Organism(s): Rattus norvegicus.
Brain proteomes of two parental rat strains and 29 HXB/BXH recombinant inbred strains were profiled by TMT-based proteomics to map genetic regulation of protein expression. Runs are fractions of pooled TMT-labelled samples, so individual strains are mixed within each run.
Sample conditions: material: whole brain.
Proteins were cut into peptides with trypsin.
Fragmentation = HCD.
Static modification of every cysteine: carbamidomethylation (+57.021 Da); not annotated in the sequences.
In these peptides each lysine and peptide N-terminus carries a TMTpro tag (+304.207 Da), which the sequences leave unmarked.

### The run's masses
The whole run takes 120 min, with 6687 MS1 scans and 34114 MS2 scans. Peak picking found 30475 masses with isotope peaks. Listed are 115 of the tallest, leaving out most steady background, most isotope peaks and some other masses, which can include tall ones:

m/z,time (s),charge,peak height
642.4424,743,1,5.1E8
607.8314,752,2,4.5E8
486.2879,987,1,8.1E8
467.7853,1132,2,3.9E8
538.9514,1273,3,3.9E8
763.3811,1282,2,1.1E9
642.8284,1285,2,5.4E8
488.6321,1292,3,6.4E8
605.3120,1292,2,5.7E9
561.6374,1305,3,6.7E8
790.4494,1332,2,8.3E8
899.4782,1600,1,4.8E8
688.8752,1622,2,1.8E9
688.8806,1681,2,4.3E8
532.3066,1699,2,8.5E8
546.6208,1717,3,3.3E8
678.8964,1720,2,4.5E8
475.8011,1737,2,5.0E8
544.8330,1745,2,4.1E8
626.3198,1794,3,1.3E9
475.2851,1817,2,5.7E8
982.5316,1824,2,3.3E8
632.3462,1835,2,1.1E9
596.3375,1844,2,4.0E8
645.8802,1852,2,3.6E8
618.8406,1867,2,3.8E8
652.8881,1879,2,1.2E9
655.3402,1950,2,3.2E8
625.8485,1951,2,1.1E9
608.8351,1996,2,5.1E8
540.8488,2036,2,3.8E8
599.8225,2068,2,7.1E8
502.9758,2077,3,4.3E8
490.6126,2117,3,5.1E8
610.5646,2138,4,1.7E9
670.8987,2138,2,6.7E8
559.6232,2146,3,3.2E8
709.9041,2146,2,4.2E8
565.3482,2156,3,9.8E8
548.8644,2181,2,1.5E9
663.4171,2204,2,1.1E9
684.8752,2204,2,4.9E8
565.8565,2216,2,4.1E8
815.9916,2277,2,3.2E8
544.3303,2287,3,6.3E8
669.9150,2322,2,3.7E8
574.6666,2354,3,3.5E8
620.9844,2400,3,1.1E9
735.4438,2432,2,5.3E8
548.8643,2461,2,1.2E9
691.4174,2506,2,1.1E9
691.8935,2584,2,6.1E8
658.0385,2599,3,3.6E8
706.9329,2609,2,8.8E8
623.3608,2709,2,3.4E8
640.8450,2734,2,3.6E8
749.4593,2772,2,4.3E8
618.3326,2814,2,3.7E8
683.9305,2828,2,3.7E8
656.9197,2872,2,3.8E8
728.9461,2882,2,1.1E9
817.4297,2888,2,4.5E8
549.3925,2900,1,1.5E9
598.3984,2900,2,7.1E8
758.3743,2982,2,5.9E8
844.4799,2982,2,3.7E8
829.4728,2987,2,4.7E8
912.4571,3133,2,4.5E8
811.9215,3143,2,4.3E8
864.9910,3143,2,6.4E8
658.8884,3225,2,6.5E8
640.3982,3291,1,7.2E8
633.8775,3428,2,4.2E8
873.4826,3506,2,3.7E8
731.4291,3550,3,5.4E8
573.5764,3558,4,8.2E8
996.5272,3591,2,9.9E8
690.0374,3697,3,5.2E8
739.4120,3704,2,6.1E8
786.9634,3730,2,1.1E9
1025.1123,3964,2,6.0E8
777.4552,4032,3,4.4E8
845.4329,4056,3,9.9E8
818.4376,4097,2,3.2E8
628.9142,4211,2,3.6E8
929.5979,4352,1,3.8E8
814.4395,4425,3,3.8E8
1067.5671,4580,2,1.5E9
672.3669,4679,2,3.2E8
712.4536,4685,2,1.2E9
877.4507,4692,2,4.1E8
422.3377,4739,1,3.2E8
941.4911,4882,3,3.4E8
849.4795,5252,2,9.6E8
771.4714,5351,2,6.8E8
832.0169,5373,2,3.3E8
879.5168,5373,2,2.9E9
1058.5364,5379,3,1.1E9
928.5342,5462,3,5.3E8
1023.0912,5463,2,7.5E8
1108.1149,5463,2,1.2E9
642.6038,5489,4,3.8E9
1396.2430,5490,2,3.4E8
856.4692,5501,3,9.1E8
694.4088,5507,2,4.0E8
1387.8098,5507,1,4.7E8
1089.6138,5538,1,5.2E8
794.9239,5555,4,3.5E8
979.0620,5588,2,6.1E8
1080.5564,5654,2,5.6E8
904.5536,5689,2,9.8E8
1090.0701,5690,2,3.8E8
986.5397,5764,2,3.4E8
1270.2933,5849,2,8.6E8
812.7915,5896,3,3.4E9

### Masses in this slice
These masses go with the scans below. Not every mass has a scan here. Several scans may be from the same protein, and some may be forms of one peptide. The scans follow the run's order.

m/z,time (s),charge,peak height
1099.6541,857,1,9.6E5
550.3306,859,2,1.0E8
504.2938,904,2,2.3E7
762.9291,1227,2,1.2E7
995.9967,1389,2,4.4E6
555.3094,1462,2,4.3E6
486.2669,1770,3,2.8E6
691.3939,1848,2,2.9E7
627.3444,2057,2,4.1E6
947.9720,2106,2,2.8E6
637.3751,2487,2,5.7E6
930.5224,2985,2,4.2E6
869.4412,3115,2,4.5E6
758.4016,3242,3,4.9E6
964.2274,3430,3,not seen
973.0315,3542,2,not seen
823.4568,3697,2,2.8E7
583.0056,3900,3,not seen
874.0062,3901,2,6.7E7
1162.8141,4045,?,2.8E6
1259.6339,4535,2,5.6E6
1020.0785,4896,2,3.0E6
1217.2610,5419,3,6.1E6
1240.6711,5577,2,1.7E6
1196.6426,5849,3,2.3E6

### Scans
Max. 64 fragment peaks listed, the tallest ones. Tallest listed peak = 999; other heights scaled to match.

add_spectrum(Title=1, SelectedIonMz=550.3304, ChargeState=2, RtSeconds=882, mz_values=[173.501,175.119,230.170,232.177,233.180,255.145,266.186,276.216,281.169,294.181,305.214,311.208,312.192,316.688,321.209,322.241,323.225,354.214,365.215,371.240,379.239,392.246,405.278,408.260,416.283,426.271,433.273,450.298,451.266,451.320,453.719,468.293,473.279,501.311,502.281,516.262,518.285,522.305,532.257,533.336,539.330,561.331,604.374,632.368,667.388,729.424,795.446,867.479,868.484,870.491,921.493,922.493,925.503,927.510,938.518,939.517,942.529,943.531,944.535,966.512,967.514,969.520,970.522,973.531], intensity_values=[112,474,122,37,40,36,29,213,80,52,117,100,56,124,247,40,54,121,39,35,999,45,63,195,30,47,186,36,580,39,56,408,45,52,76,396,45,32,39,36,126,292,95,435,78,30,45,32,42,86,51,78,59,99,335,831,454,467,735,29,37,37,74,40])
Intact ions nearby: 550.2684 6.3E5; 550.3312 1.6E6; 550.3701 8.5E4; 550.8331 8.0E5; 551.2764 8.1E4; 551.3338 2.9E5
Interpretation: QQAPPVR
Confidence: very high, 98%
Competing matches: nothing close
From: Dihydropyrimidinase-related protein 2 (Dpysl2, P47942)
Peak annotations:
| m/z | ion |
|---|---|
| 175.119 | y1 |
| 294.181 | PPV internal |
| 305.214 | whole tag |
| 354.214 | y3-NH3 |
| 371.240 | y3 |
| 405.278 | a1 |
| 433.273 | b1 |
| 451.266 | y4-NH3 |
| 468.293 | y4 |
| 522.305 | y5-NH3 |
| 533.336 | a2 |
| 539.330 | y5 |
| 561.331 | b2 |
| 604.374 | a3 |
| 632.368 | b3 |
| 667.388 | y6 |
| 729.424 | b4 |

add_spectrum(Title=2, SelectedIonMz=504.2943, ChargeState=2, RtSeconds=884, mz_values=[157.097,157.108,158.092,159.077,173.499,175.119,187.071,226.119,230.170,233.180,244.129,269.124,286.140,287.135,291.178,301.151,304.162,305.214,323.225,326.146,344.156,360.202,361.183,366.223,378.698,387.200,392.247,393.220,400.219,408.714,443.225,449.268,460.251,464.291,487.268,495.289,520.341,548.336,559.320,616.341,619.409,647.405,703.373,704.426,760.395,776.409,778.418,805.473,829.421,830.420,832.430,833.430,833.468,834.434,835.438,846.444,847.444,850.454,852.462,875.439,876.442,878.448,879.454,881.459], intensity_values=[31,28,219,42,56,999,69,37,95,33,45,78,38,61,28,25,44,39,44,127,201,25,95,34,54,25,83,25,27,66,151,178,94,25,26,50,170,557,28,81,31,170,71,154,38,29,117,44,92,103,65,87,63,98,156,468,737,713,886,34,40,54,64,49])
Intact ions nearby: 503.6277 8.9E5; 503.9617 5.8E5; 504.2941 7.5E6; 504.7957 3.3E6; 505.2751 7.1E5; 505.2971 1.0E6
Interpretation: SGVVGER
Confidence: very high, 99%
Competing matches: nothing close
From: H/ACA ribonucleoprotein complex subunit DKC1 (Dkc1, P40615)
Peak annotations:
| m/z | ion |
|---|---|
| 157.097 | GV internal |
| 157.108 | y1-H2O |
| 158.092 | y1-NH3 |
| 159.077 | GE-CO internal |
| 175.119 | y1 |
| 187.071 | GE internal |
| 286.140 | VGE internal |
| 287.135 | y2-NH3 |
| 304.162 | y2 |
| 305.214 | whole tag |
| 344.156 | y3-NH3 |
| 361.183 | y3 |
| 392.247 | b1 |
| 443.225 | y4-NH3 |
| 449.268 | b2 |
| 460.251 | y4 |
| 495.289 | p-H2O^2+ |
| 520.341 | a3 |
| 548.336 | b3 |
| 559.320 | y5 |
| 616.341 | y6 |
| 619.409 | a4 |
| 647.405 | b4 |
| 704.426 | b5 |
| 805.473 | a6 |
| 833.468 | b6 |

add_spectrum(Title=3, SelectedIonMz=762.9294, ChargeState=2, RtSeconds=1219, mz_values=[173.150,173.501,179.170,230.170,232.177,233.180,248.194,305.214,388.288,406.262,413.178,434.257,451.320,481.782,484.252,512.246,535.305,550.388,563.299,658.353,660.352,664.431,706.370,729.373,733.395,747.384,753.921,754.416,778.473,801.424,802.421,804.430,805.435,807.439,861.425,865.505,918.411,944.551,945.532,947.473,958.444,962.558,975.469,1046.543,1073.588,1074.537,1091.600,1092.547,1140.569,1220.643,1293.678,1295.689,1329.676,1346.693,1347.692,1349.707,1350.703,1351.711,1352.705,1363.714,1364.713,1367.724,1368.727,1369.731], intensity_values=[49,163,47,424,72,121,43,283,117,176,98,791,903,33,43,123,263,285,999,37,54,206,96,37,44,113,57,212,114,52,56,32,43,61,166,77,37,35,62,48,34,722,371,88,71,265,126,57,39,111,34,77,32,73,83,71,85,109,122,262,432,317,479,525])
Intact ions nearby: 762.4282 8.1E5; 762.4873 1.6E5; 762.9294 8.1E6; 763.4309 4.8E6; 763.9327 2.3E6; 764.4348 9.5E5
Interpretation: EEPSNNVK
Confidence: very high, 99%
Competing matches: nothing close
From: Importin subunit beta-1 (Kpnb1, P52296)
Peak annotations:
| m/z | ion |
|---|---|
| 305.214 | whole tag |
| 406.262 | a1 |
| 413.178 | PSNN internal |
| 434.257 | b1 |
| 451.320 | y1 |
| 481.782 | y6^2+ |
| 512.246 | PSNNV internal |
| 535.305 | a2 |
| 550.388 | y2 |
| 563.299 | b2 |
| 660.352 | b3 |
| 664.431 | y3 |
| 729.373 | b4-H2O |
| 747.384 | b4 |
| 753.921 | p-H2O^2+ |
| 754.416 | p-NH3^2+ |
| 778.473 | y4 |
| 861.425 | b5 |
| 865.505 | y5 |
| 944.551 | y6-H2O |
| 945.532 | y6-NH3 |
| 947.473 | a6 |
| 958.444 | b6-NH3 |
| 962.558 | y6 |
| 975.469 | b6 |
| 1046.543 | a7 |
| 1073.588 | y7-H2O |
| 1074.537 | b7 |
| 1091.600 | y7 |

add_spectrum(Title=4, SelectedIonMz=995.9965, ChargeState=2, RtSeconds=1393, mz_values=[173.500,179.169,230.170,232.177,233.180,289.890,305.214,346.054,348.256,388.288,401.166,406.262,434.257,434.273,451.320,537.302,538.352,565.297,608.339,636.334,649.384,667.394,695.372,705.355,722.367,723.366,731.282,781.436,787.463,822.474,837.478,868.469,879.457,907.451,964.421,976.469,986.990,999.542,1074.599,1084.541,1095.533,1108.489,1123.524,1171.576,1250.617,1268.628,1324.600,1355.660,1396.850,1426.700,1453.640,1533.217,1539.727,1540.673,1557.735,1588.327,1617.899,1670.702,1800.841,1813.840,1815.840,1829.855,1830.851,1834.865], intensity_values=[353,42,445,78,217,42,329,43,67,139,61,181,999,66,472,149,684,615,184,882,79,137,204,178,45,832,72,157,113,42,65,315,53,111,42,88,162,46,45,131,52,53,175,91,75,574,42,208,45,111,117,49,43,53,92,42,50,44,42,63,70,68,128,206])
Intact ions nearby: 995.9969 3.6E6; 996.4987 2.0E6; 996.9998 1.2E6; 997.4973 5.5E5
Interpretation: EMASPSSESNESK
Confidence: very high, 99%
Competing matches: nothing close
From: SEC23-interacting protein (Sec23ip, A6IA18)
Peak annotations:
| m/z | ion |
|---|---|
| 305.214 | whole tag |
| 401.166 | PSSE internal |
| 406.262 | a1 |
| 434.257 | b1 |
| 451.320 | y1 |
| 537.302 | a2 |
| 538.352 | y2 |
| 565.297 | b2 |
| 608.339 | a3 |
| 636.334 | b3 |
| 649.384 | y3-H2O |
| 667.394 | y3 |
| 695.372 | a4 |
| 705.355 | b4-H2O |
| 723.366 | b4 |
| 781.436 | y4 |
| 868.469 | y5 |
| 879.457 | a6 |
| 907.451 | b6 |
| 976.469 | b7-H2O |
| 986.990 | p-H2O^2+ |
| 1084.541 | y7 |
| 1095.533 | a8 |
| 1123.524 | b8 |
| 1171.576 | y8 |
| 1250.617 | y9-H2O |
| 1268.628 | y9 |
| 1324.600 | b10 |
| 1355.660 | y10 |
| 1426.700 | y11 |
| 1453.640 | b11 |
| 1539.727 | y12-H2O |
| 1540.673 | b12 |
| 1557.735 | y12 |

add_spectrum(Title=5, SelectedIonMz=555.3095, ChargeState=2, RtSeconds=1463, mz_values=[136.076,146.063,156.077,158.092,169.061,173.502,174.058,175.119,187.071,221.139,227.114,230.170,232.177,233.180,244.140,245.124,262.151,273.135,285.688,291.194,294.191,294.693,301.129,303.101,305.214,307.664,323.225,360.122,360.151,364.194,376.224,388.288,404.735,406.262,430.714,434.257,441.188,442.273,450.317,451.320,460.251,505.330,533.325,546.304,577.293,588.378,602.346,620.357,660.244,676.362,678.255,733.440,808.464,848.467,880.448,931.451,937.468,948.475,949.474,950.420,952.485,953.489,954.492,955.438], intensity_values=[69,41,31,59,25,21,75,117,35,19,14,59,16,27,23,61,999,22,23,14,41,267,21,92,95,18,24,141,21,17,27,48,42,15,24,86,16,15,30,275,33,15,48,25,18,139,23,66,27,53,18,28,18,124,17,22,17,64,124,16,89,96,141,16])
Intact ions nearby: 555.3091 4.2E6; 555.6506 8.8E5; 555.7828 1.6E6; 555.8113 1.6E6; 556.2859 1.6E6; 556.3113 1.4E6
Interpretation: EVSLDSR
Confidence: very high, 99%
Competing matches: nothing close
From: Regulator of G-protein signaling 19 (Rgs19, O70521)
Peak annotations:
| m/z | ion |
|---|---|
| 158.092 | y1-NH3 |
| 175.119 | y1 |
| 244.140 | y2-H2O |
| 245.124 | y2-NH3 |
| 262.151 | y2 |
| 305.214 | whole tag |
| 360.151 | y3-NH3 |
| 406.262 | a1 |
| 434.257 | b1 |
| 505.330 | a2 |
| 533.325 | b2 |
| 546.304 | p-H2O^2+ |
| 577.293 | y5 |
| 602.346 | b3-H2O |
| 620.357 | b3 |
| 676.362 | y6 |
| 733.440 | b4 |
| 848.467 | b5 |

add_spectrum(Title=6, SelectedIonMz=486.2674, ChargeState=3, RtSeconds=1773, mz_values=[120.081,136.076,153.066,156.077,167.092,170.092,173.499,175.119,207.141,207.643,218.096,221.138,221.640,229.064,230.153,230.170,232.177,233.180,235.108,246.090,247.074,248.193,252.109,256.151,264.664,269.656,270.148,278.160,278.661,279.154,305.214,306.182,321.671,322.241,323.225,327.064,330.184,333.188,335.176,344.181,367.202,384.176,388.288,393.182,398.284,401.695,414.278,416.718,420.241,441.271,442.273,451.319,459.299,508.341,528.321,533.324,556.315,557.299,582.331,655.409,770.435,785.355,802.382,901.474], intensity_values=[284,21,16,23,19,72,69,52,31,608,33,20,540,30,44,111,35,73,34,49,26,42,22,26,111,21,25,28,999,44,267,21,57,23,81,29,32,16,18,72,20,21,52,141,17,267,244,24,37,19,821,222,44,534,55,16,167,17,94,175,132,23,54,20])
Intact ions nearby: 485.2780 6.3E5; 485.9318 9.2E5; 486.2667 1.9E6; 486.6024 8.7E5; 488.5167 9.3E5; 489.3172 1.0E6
Interpretation: HNMDFGK
Confidence: very high, 99%
Competing matches: nothing close
From: C-Maf-inducing protein (Cmip, A0A0G2JYB9)
Peak annotations:
| m/z | ion |
|---|---|
| 120.081 | imm(F) |
| 218.096 | NM-CO internal |
| 221.640 | b1^2+ |
| 246.090 | NM internal |
| 247.074 | MD internal |
| 269.656 | b2-H2O^2+ |
| 270.148 | b2-NH3^2+ |
| 278.661 | b2^2+ |
| 305.214 | whole tag |
| 335.176 | b3-H2O^2+ |
| 344.181 | b3^2+ |
| 393.182 | b4-NH3^2+ |
| 401.695 | b4^2+ |
| 414.278 | a1 |
| 442.273 | b1 |
| 451.319 | y1 |
| 508.341 | y2 |
| 528.321 | a2 |
| 556.315 | b2 |
| 655.409 | y3 |
| 770.435 | y4 |
| 785.355 | b4-NH3 |
| 802.382 | b4 |
| 901.474 | y5 |

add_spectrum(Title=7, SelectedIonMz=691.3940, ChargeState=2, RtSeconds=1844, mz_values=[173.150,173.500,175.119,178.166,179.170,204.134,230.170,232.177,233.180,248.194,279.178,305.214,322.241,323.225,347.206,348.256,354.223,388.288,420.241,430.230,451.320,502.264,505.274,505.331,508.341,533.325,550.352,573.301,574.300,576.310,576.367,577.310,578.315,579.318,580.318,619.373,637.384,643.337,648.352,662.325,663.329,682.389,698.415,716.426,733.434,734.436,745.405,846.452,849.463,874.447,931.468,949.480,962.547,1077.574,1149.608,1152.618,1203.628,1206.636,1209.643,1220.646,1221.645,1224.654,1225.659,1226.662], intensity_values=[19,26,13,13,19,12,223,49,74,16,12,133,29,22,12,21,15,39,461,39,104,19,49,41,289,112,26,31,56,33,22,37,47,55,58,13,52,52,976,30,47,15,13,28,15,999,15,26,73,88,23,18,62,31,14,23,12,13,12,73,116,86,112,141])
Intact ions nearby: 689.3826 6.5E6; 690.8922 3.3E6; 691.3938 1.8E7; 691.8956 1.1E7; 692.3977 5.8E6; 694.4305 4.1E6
Interpretation: DIDPEGK
Confidence: very high, 99%
Competing matches: nothing close
From: RNA polymerase II, I and III subunit H (Polr2h, A0ABK0LLB2)
Peak annotations:
| m/z | ion |
|---|---|
| 305.214 | whole tag |
| 420.241 | b1 |
| 451.320 | y1 |
| 505.331 | a2 |
| 508.341 | y2 |
| 533.325 | b2 |
| 619.373 | y3-H2O |
| 637.384 | y3 |
| 648.352 | b3 |
| 682.389 | p-H2O^2+ |
| 716.426 | y4-H2O |
| 734.436 | y4 |
| 745.405 | b4 |
| 846.452 | a5 |
| 849.463 | y5 |
| 874.447 | b5 |
| 931.468 | b6 |
| 962.547 | y6 |

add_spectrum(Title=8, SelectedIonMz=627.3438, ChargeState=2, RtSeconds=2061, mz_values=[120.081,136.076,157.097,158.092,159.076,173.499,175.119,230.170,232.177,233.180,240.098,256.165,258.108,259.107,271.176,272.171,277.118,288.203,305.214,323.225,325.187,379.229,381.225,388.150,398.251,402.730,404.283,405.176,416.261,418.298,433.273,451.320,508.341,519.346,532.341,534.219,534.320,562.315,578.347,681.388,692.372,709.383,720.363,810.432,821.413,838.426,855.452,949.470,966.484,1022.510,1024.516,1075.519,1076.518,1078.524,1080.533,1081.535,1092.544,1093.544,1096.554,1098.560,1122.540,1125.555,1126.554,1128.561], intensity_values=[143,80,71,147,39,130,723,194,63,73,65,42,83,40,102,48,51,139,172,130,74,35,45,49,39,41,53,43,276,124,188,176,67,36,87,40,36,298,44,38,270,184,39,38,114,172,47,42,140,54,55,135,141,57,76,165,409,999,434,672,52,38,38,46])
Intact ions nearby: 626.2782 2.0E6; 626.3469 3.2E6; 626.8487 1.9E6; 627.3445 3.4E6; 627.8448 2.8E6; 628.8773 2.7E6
Interpretation: QEFEQLR
Confidence: very high, 99%
Competing matches: nothing close
From: Nexilin (Nexn, Q9Z2J4)
Peak annotations:
| m/z | ion |
|---|---|
| 120.081 | imm(F) |
| 158.092 | y1-NH3 |
| 175.119 | y1 |
| 271.176 | y2-NH3 |
| 288.203 | y2 |
| 305.214 | whole tag |
| 398.251 | y3-H2O |
| 405.176 | FEQ internal |
| 416.261 | y3 |
| 433.273 | b1 |
| 534.219 | EFEQ internal |
| 534.320 | a2 |
| 562.315 | b2 |
| 681.388 | a3 |
| 692.372 | y5 |
| 709.383 | b3 |
| 810.432 | a4 |
| 821.413 | y6 |
| 838.426 | b4 |
| 966.484 | b5 |

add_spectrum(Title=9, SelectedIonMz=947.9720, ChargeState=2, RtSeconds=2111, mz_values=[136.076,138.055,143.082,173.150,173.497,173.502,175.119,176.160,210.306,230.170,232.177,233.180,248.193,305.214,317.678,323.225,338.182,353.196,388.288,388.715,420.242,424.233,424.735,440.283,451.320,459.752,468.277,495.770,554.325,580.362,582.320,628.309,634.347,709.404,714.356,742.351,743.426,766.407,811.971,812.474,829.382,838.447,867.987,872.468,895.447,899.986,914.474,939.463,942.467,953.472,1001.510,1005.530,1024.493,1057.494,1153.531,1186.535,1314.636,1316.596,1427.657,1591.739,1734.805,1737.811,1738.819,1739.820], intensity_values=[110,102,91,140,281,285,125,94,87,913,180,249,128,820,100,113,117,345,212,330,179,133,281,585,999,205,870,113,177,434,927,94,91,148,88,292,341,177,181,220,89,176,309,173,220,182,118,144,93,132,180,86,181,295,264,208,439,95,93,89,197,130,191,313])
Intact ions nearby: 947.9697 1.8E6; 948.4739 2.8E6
Interpretation: YCNSLDEEEK
Confidence: very high, 99%
Competing matches: nothing close
From: Prickle planar cell polarity protein 2 (Prickle2, A0ABK0LLG8)
Peak annotations:
| m/z | ion |
|---|---|
| 136.076 | imm(Y) |
| 305.214 | whole tag |
| 440.283 | a1 |
| 451.320 | y1 |
| 468.277 | b1 |
| 580.362 | y2 |
| 628.309 | b2 |
| 709.404 | y3 |
| 714.356 | a3 |
| 742.351 | b3 |
| 829.382 | b4 |
| 838.447 | y4 |
| 914.474 | a5 |
| 939.463 | p-NH3^2+ |
| 942.467 | b5 |
| 953.472 | y5 |
| 1057.494 | b6 |
| 1186.535 | b7 |
| 1427.657 | y9 |

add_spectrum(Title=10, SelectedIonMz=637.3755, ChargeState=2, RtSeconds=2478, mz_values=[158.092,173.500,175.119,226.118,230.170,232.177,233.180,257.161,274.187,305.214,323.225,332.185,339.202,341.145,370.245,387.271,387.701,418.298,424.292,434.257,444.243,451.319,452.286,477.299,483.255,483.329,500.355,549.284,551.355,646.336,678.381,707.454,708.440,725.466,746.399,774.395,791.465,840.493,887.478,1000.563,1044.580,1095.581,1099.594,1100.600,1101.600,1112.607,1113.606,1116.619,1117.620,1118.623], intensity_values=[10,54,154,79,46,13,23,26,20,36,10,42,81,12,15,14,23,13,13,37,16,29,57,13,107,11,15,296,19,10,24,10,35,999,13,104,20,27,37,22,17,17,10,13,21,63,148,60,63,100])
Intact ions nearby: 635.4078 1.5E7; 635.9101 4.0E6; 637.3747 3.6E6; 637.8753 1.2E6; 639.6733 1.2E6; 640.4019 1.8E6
Interpretation: EDPQLLVR
Confidence: very high, 99%
Competing matches: nothing close
From: Acetylcholinesterase (Ache, P37136)
Peak annotations:
| m/z | ion |
|---|---|
| 158.092 | y1-NH3 |
| 175.119 | y1 |
| 226.118 | PQ internal |
| 257.161 | y2-NH3 |
| 274.187 | y2 |
| 305.214 | whole tag |
| 339.202 | PQL internal |
| 341.145 | DPQ internal |
| 370.245 | y3-NH3 |
| 387.271 | y3 |
| 434.257 | b1 |
| 452.286 | PQLL internal |
| 483.329 | y4-NH3 |
| 500.355 | y4 |
| 549.284 | b2 |
| 551.355 | PQLLV internal |
| 646.336 | b3 |
| 708.440 | y6-NH3 |
| 725.466 | y6 |
| 746.399 | a4 |
| 774.395 | b4 |
| 840.493 | y7 |
| 887.478 | b5 |
| 1000.563 | b6 |

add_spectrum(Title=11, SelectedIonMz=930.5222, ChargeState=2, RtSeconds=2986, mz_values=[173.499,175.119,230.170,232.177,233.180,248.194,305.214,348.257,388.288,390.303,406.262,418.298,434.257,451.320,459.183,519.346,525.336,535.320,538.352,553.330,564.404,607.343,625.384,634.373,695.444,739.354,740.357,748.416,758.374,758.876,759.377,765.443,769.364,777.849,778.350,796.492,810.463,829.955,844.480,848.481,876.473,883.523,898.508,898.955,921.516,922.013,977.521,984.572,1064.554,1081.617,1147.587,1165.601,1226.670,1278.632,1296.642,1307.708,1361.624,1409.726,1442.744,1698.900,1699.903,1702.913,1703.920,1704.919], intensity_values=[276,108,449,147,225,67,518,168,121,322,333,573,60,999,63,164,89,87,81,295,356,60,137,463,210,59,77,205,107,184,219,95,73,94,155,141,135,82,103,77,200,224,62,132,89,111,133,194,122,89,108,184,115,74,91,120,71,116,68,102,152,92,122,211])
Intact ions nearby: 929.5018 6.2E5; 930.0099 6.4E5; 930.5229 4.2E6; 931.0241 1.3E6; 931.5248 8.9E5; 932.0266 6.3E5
Interpretation: LTDNQTSTMIK
Confidence: very high, 99%
Competing matches: nothing close
From: Protein argonaute-1 (Ago1, A0A8I5Y871)
Peak annotations:
| m/z | ion |
|---|---|
| 305.214 | whole tag |
| 390.303 | a1 |
| 418.298 | b1 |
| 451.320 | y1 |
| 459.183 | TDNQ internal |
| 519.346 | b2 |
| 564.404 | y2 |
| 634.373 | b3 |
| 695.444 | y3 |
| 748.416 | b4 |
| 796.492 | y4 |
| 848.481 | a5 |
| 876.473 | b5 |
| 883.523 | y5 |
| 921.516 | p-H2O^2+ |
| 922.013 | p-NH3^2+ |
| 977.521 | b6 |
| 984.572 | y6 |
| 1064.554 | b7 |
| 1147.587 | b8-H2O |
| 1165.601 | b8 |
| 1226.670 | y8 |
| 1278.632 | b9-H2O |
| 1296.642 | b9 |
| 1409.726 | b10 |
| 1442.744 | y10 |
Probable co-eluting peptide: TFPEGTLGQSSK (2+), giving y2 538.352, b2 553.330, y3 625.384, y5 810.463, y8 1081.617, y10 1307.708

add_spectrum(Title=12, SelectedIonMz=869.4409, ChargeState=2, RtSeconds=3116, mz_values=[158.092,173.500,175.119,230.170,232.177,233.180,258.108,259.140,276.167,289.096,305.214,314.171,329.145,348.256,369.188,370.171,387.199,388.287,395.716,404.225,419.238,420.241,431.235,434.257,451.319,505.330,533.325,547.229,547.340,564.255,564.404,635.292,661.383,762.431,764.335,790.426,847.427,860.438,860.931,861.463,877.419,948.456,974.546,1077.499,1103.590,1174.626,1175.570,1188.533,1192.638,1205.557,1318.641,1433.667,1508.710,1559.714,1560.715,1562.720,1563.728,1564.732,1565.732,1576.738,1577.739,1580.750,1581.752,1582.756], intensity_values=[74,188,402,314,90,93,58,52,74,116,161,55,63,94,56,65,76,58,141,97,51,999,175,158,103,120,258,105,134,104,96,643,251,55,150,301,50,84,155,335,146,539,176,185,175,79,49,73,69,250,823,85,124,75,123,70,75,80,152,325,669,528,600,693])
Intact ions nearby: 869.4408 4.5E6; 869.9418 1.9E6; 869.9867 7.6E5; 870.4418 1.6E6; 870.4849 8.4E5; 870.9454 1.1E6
Interpretation: DIQEALEACQTR
Confidence: very high, 99%
Competing matches: nothing close
From: Transmembrane and coiled-coil domain family 1 (Tmcc1, D3ZH14)
Peak annotations:
| m/z | ion |
|---|---|
| 158.092 | y1-NH3 |
| 175.119 | y1 |
| 258.108 | QE internal |
| 259.140 | y2-NH3 |
| 276.167 | y2 |
| 289.096 | CQ internal |
| 305.214 | whole tag |
| 314.171 | EAL internal |
| 329.145 | QEA internal |
| 387.199 | y3-NH3 |
| 404.225 | y3 |
| 420.241 | b1 |
| 505.330 | a2 |
| 533.325 | b2 |
| 547.229 | y4-NH3 |
| 564.255 | y4 |
| 635.292 | y5 |
| 661.383 | b3 |
| 762.431 | a4 |
| 764.335 | y6 |
| 790.426 | b4 |
| 860.438 | p-H2O^2+ |
| 860.931 | p-NH3^2+ |
| 861.463 | b5 |
| 877.419 | y7 |
| 948.456 | y8 |
| 974.546 | b6 |
| 1077.499 | y9 |
| 1103.590 | b7 |
| 1174.626 | b8 |
| 1188.533 | y10-NH3 |
| 1205.557 | y10 |
| 1318.641 | y11 |

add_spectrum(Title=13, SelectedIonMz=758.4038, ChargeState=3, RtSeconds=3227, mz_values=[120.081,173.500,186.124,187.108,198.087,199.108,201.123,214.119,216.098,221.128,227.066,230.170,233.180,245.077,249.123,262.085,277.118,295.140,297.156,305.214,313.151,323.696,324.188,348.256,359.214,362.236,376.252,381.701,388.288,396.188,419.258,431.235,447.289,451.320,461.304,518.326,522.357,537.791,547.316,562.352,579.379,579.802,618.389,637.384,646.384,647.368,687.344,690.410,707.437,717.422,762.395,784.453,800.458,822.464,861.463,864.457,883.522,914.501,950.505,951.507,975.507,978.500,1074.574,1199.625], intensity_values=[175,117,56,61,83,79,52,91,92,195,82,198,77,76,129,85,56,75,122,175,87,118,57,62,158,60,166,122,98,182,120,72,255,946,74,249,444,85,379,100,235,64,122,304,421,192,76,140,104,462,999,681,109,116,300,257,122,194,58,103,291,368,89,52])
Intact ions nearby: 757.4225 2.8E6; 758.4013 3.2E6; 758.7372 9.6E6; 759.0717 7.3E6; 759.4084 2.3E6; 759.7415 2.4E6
Interpretation: AAAEDVNVTFEDQQK
Confidence: very high, 99%
Competing matches: nothing close
From: Prefoldin subunit 4 (Pfdn4, M0R5N4)
Peak annotations:
| m/z | ion |
|---|---|
| 120.081 | imm(F) |
| 305.214 | whole tag |
| 348.256 | a1 |
| 376.252 | b1 |
| 447.289 | b2 |
| 451.320 | y1 |
| 518.326 | b3 |
| 562.352 | y2-NH3 |
| 579.379 | y2 |
| 647.368 | b4 |
| 690.410 | y3-NH3 |
| 707.437 | y3 |
| 762.395 | b5 |
| 822.464 | y4 |
| 861.463 | b6 |
| 951.507 | y5 |
| 975.507 | b7 |
| 1074.574 | b8 |
| 1199.625 | y7 |

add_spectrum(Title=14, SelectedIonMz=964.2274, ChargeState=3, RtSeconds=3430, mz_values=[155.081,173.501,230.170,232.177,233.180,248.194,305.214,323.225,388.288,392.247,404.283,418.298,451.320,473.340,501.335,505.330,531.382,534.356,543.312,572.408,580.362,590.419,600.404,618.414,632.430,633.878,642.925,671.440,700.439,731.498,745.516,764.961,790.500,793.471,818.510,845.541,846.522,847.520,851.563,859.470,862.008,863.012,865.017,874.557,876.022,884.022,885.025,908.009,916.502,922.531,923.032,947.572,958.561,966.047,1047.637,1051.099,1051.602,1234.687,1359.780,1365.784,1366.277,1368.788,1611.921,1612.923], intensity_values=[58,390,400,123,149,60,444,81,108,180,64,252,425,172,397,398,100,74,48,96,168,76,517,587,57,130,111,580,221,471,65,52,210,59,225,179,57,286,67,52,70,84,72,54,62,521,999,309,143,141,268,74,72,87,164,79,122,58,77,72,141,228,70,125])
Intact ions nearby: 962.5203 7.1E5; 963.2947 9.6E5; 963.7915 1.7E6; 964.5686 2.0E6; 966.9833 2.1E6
Interpretation: KKDDETVDSLGPLEK
Confidence: high, 90%
Competing matches: nothing close
From: Cell division cycle 23 (Cdc23, A0A8I6AB31)
Peak annotations:
| m/z | ion |
|---|---|
| 305.214 | whole tag |
| 451.320 | y1 |
| 580.362 | y2 |
| 642.925 | b3^2+ |
| 700.439 | b4^2+ |
| 764.961 | b5^2+ |
| 790.500 | y4 |
| 847.520 | y5 |
| 865.017 | b7^2+ |
| 922.531 | b8^2+ |
| 923.032 | b8^2+ isotope |
| 958.561 | p-NH3^3+ |
| 966.047 | b9^2+ |
| 1047.637 | y7 |
| 1051.099 | b11^2+ |
| 1051.602 | b11^2+ isotope |
| 1612.923 | b6-NH3 |

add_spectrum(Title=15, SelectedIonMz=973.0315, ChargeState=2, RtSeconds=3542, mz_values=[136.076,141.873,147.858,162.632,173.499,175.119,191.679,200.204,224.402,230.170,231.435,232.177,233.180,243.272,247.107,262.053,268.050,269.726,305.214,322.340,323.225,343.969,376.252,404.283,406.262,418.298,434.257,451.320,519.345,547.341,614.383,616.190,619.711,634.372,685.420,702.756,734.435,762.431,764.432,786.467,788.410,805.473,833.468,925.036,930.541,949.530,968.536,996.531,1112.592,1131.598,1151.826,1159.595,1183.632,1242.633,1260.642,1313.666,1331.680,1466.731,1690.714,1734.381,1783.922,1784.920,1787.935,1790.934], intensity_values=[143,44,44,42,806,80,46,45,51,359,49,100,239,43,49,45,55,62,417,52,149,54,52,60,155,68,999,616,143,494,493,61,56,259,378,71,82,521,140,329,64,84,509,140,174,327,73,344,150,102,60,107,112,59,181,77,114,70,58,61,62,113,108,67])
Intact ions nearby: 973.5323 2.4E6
Interpretation: EISQAYYTAYK
Confidence: very high, 99%
Competing matches: nothing close
From: Annexin A3 (Anxa3, P14669)
Peak annotations:
| m/z | ion |
|---|---|
| 136.076 | imm(Y) |
| 305.214 | whole tag |
| 406.262 | a1 |
| 434.257 | b1 |
| 451.320 | y1 |
| 519.345 | a2 |
| 547.341 | b2 |
| 614.383 | y2 |
| 634.372 | b3 |
| 685.420 | y3 |
| 734.435 | a4 |
| 762.431 | b4 |
| 786.467 | y4 |
| 805.473 | a5 |
| 833.468 | b5 |
| 949.530 | y5 |
| 968.536 | a6 |
| 996.531 | b6 |
| 1112.592 | y6 |
| 1131.598 | a7 |
| 1159.595 | b7 |
| 1183.632 | y7 |
| 1242.633 | b8-H2O |
| 1260.642 | b8 |
| 1313.666 | b9-H2O |
| 1331.680 | b9 |

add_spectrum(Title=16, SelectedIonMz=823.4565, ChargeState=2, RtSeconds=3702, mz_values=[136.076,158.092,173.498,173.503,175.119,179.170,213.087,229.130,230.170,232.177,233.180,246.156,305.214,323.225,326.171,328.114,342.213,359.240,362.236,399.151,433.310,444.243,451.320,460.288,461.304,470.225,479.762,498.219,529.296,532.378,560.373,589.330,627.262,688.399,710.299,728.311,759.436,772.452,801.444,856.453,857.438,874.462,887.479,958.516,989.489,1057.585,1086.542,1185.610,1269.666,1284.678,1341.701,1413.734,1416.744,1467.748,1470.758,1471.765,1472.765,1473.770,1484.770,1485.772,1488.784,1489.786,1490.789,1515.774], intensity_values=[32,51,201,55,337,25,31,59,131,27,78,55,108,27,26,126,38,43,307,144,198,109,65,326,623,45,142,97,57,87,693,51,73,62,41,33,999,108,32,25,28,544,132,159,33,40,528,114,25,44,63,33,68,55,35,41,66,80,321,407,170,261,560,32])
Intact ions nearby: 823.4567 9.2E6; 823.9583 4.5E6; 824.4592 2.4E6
Interpretation: GVVPDDAVETLAR
Confidence: very high, 99%
Competing matches: nothing close
From: Calpastatin (Cast, P27321)
Peak annotations:
| m/z | ion |
|---|---|
| 158.092 | y1-NH3 |
| 175.119 | y1 |
| 213.087 | PD internal |
| 229.130 | y2-NH3 |
| 246.156 | y2 |
| 305.214 | whole tag |
| 328.114 | PDD internal |
| 342.213 | y3-NH3 |
| 359.240 | y3 |
| 362.236 | b1 |
| 399.151 | PDDA internal |
| 433.310 | a2 |
| 460.288 | y4 |
| 461.304 | b2 |
| 498.219 | PDDAV internal |
| 532.378 | a3 |
| 560.373 | b3 |
| 589.330 | y5 |
| 627.262 | PDDAVE internal |
| 688.399 | y6 |
| 759.436 | y7 |
| 772.452 | b5 |
| 856.453 | y8-H2O |
| 857.438 | y8-NH3 |
| 874.462 | y8 |
| 887.479 | b6 |
| 958.516 | b7 |
| 989.489 | y9 |
| 1057.585 | b8 |
| 1086.542 | y10 |
| 1185.610 | y11 |
| 1269.666 | b10-H2O |
| 1284.678 | y12 |

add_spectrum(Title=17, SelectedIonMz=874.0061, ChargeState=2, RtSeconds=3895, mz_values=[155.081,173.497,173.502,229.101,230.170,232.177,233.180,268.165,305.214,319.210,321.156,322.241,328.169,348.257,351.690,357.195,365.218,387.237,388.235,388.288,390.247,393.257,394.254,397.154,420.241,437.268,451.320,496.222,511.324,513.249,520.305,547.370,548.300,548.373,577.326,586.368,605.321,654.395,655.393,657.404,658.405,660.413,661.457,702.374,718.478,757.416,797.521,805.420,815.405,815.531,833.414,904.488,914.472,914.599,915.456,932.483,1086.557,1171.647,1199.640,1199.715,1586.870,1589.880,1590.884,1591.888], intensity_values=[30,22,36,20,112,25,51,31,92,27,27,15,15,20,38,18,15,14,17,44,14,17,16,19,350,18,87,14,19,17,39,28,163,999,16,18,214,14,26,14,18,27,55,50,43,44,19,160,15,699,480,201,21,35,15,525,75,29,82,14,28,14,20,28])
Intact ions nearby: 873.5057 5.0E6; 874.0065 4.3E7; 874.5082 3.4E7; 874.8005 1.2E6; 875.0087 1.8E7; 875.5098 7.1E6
Interpretation: DQGPMVPGLPK
Confidence: very high, 99%
Competing matches: nothing close
From: Microtubule-associated protein 6 (Map6, Q63560)
Peak annotations:
| m/z | ion |
|---|---|
| 155.081 | GP internal |
| 229.101 | PM internal |
| 268.165 | PGL internal |
| 305.214 | whole tag |
| 328.169 | PMV internal |
| 365.218 | PGLP internal |
| 420.241 | b1 |
| 451.320 | y1 |
| 520.305 | a2 |
| 548.300 | b2 |
| 548.373 | y2 |
| 577.326 | a3 |
| 605.321 | b3 |
| 661.457 | y3 |
| 702.374 | b4 |
| 718.478 | y4 |
| 805.420 | a5 |
| 815.405 | b5-H2O |
| 815.531 | y5 |
| 833.414 | b5 |
| 904.488 | a6 |
| 914.472 | b6-H2O |
| 914.599 | y6 |
| 915.456 | b6-NH3 |
| 932.483 | b6 |
| 1086.557 | b8 |
| 1171.647 | a9 |
| 1199.640 | b9 |
| 1199.715 | y9 |

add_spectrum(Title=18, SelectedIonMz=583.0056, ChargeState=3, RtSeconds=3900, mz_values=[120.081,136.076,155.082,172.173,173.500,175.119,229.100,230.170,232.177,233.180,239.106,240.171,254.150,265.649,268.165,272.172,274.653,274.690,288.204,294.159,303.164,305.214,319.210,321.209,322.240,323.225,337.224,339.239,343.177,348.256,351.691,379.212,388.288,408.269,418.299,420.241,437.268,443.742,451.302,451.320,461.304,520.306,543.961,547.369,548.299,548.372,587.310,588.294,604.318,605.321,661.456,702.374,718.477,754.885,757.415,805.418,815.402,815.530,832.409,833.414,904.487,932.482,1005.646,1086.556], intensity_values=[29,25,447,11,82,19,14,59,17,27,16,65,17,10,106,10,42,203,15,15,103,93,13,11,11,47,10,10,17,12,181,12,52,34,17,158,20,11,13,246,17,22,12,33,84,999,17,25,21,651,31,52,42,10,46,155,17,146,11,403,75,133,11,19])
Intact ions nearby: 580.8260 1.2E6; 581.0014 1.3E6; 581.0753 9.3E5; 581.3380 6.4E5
The same neutral mass as scan 17, in a different charge state and at about the same time. Recurring here: scan 17's b5, b6, b8, y1, y2, y3, y4 and y5.
Interpretation: DQGPMVPGLPK
Confidence: very high, 99%
Competing matches: nothing close
From: Microtubule-associated protein 6 (Map6, Q63560)
Peak annotations:
| m/z | ion |
|---|---|
| 155.082 | GP internal |
| 229.100 | PM internal |
| 254.150 | VPG internal |
| 268.165 | PGL internal |
| 274.690 | y2^2+ |
| 305.214 | whole tag |
| 408.269 | y5^2+ |
| 420.241 | b1 |
| 451.320 | y1 |
| 520.306 | a2 |
| 548.299 | b2 |
| 548.372 | y2 |
| 587.310 | b3-H2O |
| 588.294 | b3-NH3 |
| 605.321 | b3 |
| 661.456 | y3 |
| 702.374 | b4 |
| 718.477 | y4 |
| 805.418 | a5 |
| 815.402 | b5-H2O |
| 815.530 | y5 |
| 833.414 | b5 |
| 904.487 | a6 |
| 932.482 | b6 |
| 1086.556 | b8 |

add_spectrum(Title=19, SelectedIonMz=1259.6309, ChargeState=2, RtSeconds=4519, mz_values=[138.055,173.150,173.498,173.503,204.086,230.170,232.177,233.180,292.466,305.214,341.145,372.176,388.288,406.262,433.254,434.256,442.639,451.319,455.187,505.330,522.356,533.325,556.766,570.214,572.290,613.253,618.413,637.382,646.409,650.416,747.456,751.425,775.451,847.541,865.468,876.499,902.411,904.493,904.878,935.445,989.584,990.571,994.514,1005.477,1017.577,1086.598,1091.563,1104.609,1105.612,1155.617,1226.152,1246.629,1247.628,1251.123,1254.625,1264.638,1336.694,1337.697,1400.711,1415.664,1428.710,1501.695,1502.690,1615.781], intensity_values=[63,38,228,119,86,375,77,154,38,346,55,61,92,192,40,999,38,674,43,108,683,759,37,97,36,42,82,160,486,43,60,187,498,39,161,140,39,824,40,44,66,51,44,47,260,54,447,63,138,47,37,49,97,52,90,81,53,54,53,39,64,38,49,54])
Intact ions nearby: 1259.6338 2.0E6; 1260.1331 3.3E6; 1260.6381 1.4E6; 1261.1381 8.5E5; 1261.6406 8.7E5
Interpretation: EVLEEISCYPENNDAK
Confidence: very high, 99%
Competing matches: nothing close
From: Peripheral plasma membrane protein CASK (Cask, Q62915)
Peak annotations:
| m/z | ion |
|---|---|
| 305.214 | whole tag |
| 341.145 | PEN internal |
| 372.176 | LEE internal |
| 406.262 | a1 |
| 434.256 | b1 |
| 451.319 | y1 |
| 455.187 | PENN internal |
| 505.330 | a2 |
| 522.356 | y2 |
| 533.325 | b2 |
| 570.214 | PENND internal |
| 618.413 | a3 |
| 637.382 | y3 |
| 646.409 | b3 |
| 747.456 | a4 |
| 751.425 | y4 |
| 775.451 | b4 |
| 865.468 | y5 |
| 876.499 | a5 |
| 904.493 | b5 |
| 989.584 | a6 |
| 994.514 | y6 |
| 1017.577 | b6 |
| 1086.598 | b7-H2O |
| 1091.563 | y7 |
| 1104.609 | b7 |
| 1246.629 | b8-H2O |
| 1251.123 | p-NH3^2+ |
| 1254.625 | y8 |
| 1264.638 | b8 |
| 1501.695 | y10 |
| 1502.690 | y10 isotope |

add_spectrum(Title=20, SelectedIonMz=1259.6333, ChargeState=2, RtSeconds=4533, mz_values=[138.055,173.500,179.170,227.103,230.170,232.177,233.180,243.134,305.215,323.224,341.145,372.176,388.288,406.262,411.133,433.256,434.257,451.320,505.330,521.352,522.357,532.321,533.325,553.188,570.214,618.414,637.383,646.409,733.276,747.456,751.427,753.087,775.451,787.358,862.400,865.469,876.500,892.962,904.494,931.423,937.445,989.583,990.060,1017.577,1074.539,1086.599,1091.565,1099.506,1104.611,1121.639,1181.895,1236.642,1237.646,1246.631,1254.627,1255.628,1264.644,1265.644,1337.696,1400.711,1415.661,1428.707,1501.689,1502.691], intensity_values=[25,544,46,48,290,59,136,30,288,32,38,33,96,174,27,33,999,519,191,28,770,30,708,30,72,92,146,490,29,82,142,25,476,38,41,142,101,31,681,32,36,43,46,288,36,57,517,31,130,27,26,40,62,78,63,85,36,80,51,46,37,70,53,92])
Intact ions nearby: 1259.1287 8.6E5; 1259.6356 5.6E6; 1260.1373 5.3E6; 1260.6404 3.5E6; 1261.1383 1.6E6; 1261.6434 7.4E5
The same precursor as scan 19 and at about the same time. Shared peaks include that scan's y1, y2, y3, y4, y5, y7, y8 and y10.
Interpretation: EVLEEISCYPENNDAK
Confidence: very high, 99%
Competing matches: nothing close
From: Peripheral plasma membrane protein CASK (Cask, Q62915)
Peak annotations:
| m/z | ion |
|---|---|
| 227.103 | PE internal |
| 243.134 | LE internal |
| 305.215 | whole tag |
| 341.145 | PEN internal |
| 372.176 | LEE internal |
| 406.262 | a1 |
| 411.133 | SCY internal |
| 434.257 | b1 |
| 451.320 | y1 |
| 505.330 | a2 |
| 522.357 | y2 |
| 533.325 | b2 |
| 570.214 | PENND internal |
| 618.414 | a3 |
| 637.383 | y3 |
| 646.409 | b3 |
| 747.456 | a4 |
| 751.427 | y4 |
| 775.451 | b4 |
| 865.469 | y5 |
| 876.500 | a5 |
| 904.494 | b5 |
| 989.583 | a6 |
| 1017.577 | b6 |
| 1074.539 | y7-NH3 |
| 1086.599 | b7-H2O |
| 1091.565 | y7 |
| 1104.611 | b7 |
| 1236.642 | a8 |
| 1246.631 | b8-H2O |
| 1254.627 | y8 |
| 1255.628 | y8 isotope |
| 1264.644 | b8 |
| 1501.689 | y10 |
| 1502.691 | y10 isotope |

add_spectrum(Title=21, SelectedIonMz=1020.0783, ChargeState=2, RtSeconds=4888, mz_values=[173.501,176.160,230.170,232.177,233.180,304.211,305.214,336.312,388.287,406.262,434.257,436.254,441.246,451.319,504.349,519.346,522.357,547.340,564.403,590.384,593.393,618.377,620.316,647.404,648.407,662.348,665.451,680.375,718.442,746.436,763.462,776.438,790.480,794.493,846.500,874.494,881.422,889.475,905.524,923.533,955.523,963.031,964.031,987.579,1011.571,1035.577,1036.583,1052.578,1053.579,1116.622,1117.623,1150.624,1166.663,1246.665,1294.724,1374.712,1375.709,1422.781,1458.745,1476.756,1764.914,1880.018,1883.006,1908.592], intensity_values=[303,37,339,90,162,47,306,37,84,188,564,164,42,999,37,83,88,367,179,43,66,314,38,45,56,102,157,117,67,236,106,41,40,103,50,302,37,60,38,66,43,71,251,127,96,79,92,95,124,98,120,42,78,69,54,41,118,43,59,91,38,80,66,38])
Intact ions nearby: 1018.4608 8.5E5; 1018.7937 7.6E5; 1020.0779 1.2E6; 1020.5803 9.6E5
Interpretation: ELAQQIEEETIK
Confidence: very high, 99%
Competing matches: nothing close
From: Probable ATP-dependent RNA helicase DDX23 (Ddx23, A6KC96)
Peak annotations:
| m/z | ion |
|---|---|
| 305.214 | whole tag |
| 406.262 | a1 |
| 434.257 | b1 |
| 441.246 | LAQQ internal |
| 451.319 | y1 |
| 519.346 | a2 |
| 547.340 | b2 |
| 564.403 | y2 |
| 590.384 | a3 |
| 618.377 | b3 |
| 665.451 | y3 |
| 718.442 | a4 |
| 746.436 | b4 |
| 794.493 | y4 |
| 846.500 | a5 |
| 874.494 | b5 |
| 905.524 | y5-H2O |
| 923.533 | y5 |
| 987.579 | b6 |
| 1011.571 | p-NH3^2+ |
| 1052.578 | y6 |
| 1053.579 | y6 isotope |
| 1116.622 | b7 |
| 1117.623 | b7 isotope |
| 1374.712 | b9 |

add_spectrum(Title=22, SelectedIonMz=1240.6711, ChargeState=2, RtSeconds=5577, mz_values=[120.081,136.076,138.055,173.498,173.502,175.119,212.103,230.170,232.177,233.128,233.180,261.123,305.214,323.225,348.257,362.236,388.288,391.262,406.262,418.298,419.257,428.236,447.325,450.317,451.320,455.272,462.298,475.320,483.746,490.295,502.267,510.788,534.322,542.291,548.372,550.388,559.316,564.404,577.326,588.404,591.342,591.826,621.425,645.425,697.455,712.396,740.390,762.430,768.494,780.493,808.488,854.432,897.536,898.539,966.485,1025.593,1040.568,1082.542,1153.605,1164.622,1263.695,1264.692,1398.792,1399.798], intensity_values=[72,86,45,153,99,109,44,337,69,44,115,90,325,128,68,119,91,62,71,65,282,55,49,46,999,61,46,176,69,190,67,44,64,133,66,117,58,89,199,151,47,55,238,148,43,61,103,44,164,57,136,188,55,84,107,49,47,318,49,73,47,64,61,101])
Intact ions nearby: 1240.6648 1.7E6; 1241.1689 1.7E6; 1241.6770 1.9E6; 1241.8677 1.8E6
Interpretation: NASYNLDPYIQEFGIK
Confidence: very high, 99%
Competing matches: nothing close
From: Protein argonaute-1 (Ago1, A0A8I5Y871)
Peak annotations:
| m/z | ion |
|---|---|
| 120.081 | imm(F) |
| 136.076 | imm(Y) |
| 233.128 | PY-CO internal |
| 261.123 | PY internal |
| 305.214 | whole tag |
| 391.262 | a1 |
| 419.257 | b1 |
| 451.320 | y1 |
| 462.298 | a2 |
| 490.295 | b2 |
| 502.267 | PYIQ internal |
| 559.316 | b3-H2O |
| 564.404 | y2 |
| 577.326 | b3 |
| 621.425 | y3 |
| 712.396 | a4 |
| 740.390 | b4 |
| 768.494 | y4 |
| 854.432 | b5 |
| 897.536 | y5 |
| 1025.593 | y6 |
| 1082.542 | b7 |
| 1398.792 | y9 |
| 1399.798 | y9 isotope |

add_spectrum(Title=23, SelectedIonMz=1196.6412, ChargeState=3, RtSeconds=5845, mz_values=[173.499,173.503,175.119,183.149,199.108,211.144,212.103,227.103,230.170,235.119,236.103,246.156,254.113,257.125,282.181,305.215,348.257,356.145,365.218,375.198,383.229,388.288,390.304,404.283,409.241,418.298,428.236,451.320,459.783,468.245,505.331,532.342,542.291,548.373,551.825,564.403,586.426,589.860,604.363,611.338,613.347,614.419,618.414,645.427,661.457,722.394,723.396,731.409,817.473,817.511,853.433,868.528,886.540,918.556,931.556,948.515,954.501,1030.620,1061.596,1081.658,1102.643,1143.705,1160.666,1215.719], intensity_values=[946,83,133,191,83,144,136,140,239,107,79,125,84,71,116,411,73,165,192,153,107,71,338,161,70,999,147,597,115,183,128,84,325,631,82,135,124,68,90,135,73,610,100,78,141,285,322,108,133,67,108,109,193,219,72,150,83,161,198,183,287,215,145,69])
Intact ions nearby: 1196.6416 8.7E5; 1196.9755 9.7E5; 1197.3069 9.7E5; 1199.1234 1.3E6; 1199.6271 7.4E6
Interpretation: NILGDMLVTQALDSQNPEELPSPEQLK
Confidence: high, 90%
Competing matches: nothing close
From: Phosphoinositide phospholipase C (Plcd3, A0ABK0LMR7)
Peak annotations:
| m/z | ion |
|---|---|
| 305.215 | whole tag |
| 451.320 | y1 |
| 459.783 | y5^2+ |
| 532.342 | b2 |
| 551.825 | y7^2+ |
| 564.403 | y2 |
| 645.427 | b3 |
| 817.473 | b5 |
| 918.556 | y5 |
| 948.515 | b6 |
| 1061.596 | b7 |
| 1102.643 | y7 |
| 1160.666 | b8 |
| 1215.719 | y8 |

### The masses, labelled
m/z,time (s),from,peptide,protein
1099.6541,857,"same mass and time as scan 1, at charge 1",QQAPPVR,Dpysl2
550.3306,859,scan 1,QQAPPVR,Dpysl2
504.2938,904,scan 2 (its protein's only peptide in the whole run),SGVVGER,Dkc1 (rests on one peptide)
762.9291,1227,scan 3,EEPSNNVK,Kpnb1
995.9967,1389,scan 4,EMASPSSESNESK,Sec23ip
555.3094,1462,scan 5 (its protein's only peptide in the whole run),EVSLDSR,Rgs19 (rests on one peptide)
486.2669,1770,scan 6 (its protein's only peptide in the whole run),HNMDFGK,Cmip (rests on one peptide)
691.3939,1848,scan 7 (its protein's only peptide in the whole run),DIDPEGK,Polr2h (rests on one peptide)
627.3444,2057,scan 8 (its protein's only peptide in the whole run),QEFEQLR,Nexn (rests on one peptide)
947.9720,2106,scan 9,YCNSLDEEEK,Prickle2
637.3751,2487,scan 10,EDPQLLVR,Ache
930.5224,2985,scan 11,LTDNQTSTMIK,Ago1
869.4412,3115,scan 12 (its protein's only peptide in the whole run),DIQEALEACQTR,Tmcc1 (rests on one peptide)
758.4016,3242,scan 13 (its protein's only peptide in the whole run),AAAEDVNVTFEDQQK,Pfdn4 (rests on one peptide)
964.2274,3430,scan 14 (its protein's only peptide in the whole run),KKDDETVDSLGPLEK,Cdc23 (rests on one peptide)
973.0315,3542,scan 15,EISQAYYTAYK,Anxa3
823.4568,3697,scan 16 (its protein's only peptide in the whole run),GVVPDDAVETLAR,Cast (rests on one peptide)
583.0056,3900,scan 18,DQGPMVPGLPK,Map6
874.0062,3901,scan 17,DQGPMVPGLPK,Map6
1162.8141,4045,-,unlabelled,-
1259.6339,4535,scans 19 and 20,EVLEEISCYPENNDAK,Cask
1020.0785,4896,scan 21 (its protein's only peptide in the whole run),ELAQQIEEETIK,Ddx23 (rests on one peptide)
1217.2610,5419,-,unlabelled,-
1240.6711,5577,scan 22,NASYNLDPYIQEFGIK,Ago1
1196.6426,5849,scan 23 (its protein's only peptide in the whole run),NILGDMLVTQALDSQNPEELPSPEQLK,Plcd3 (rests on one peptide)

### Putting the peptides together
- Scans 11 and 22: 2 peptides of Protein argonaute-1 (Ago1, A0A8I5Y871). These scans cover residues 365-375 and 394-409 of its 868 residues.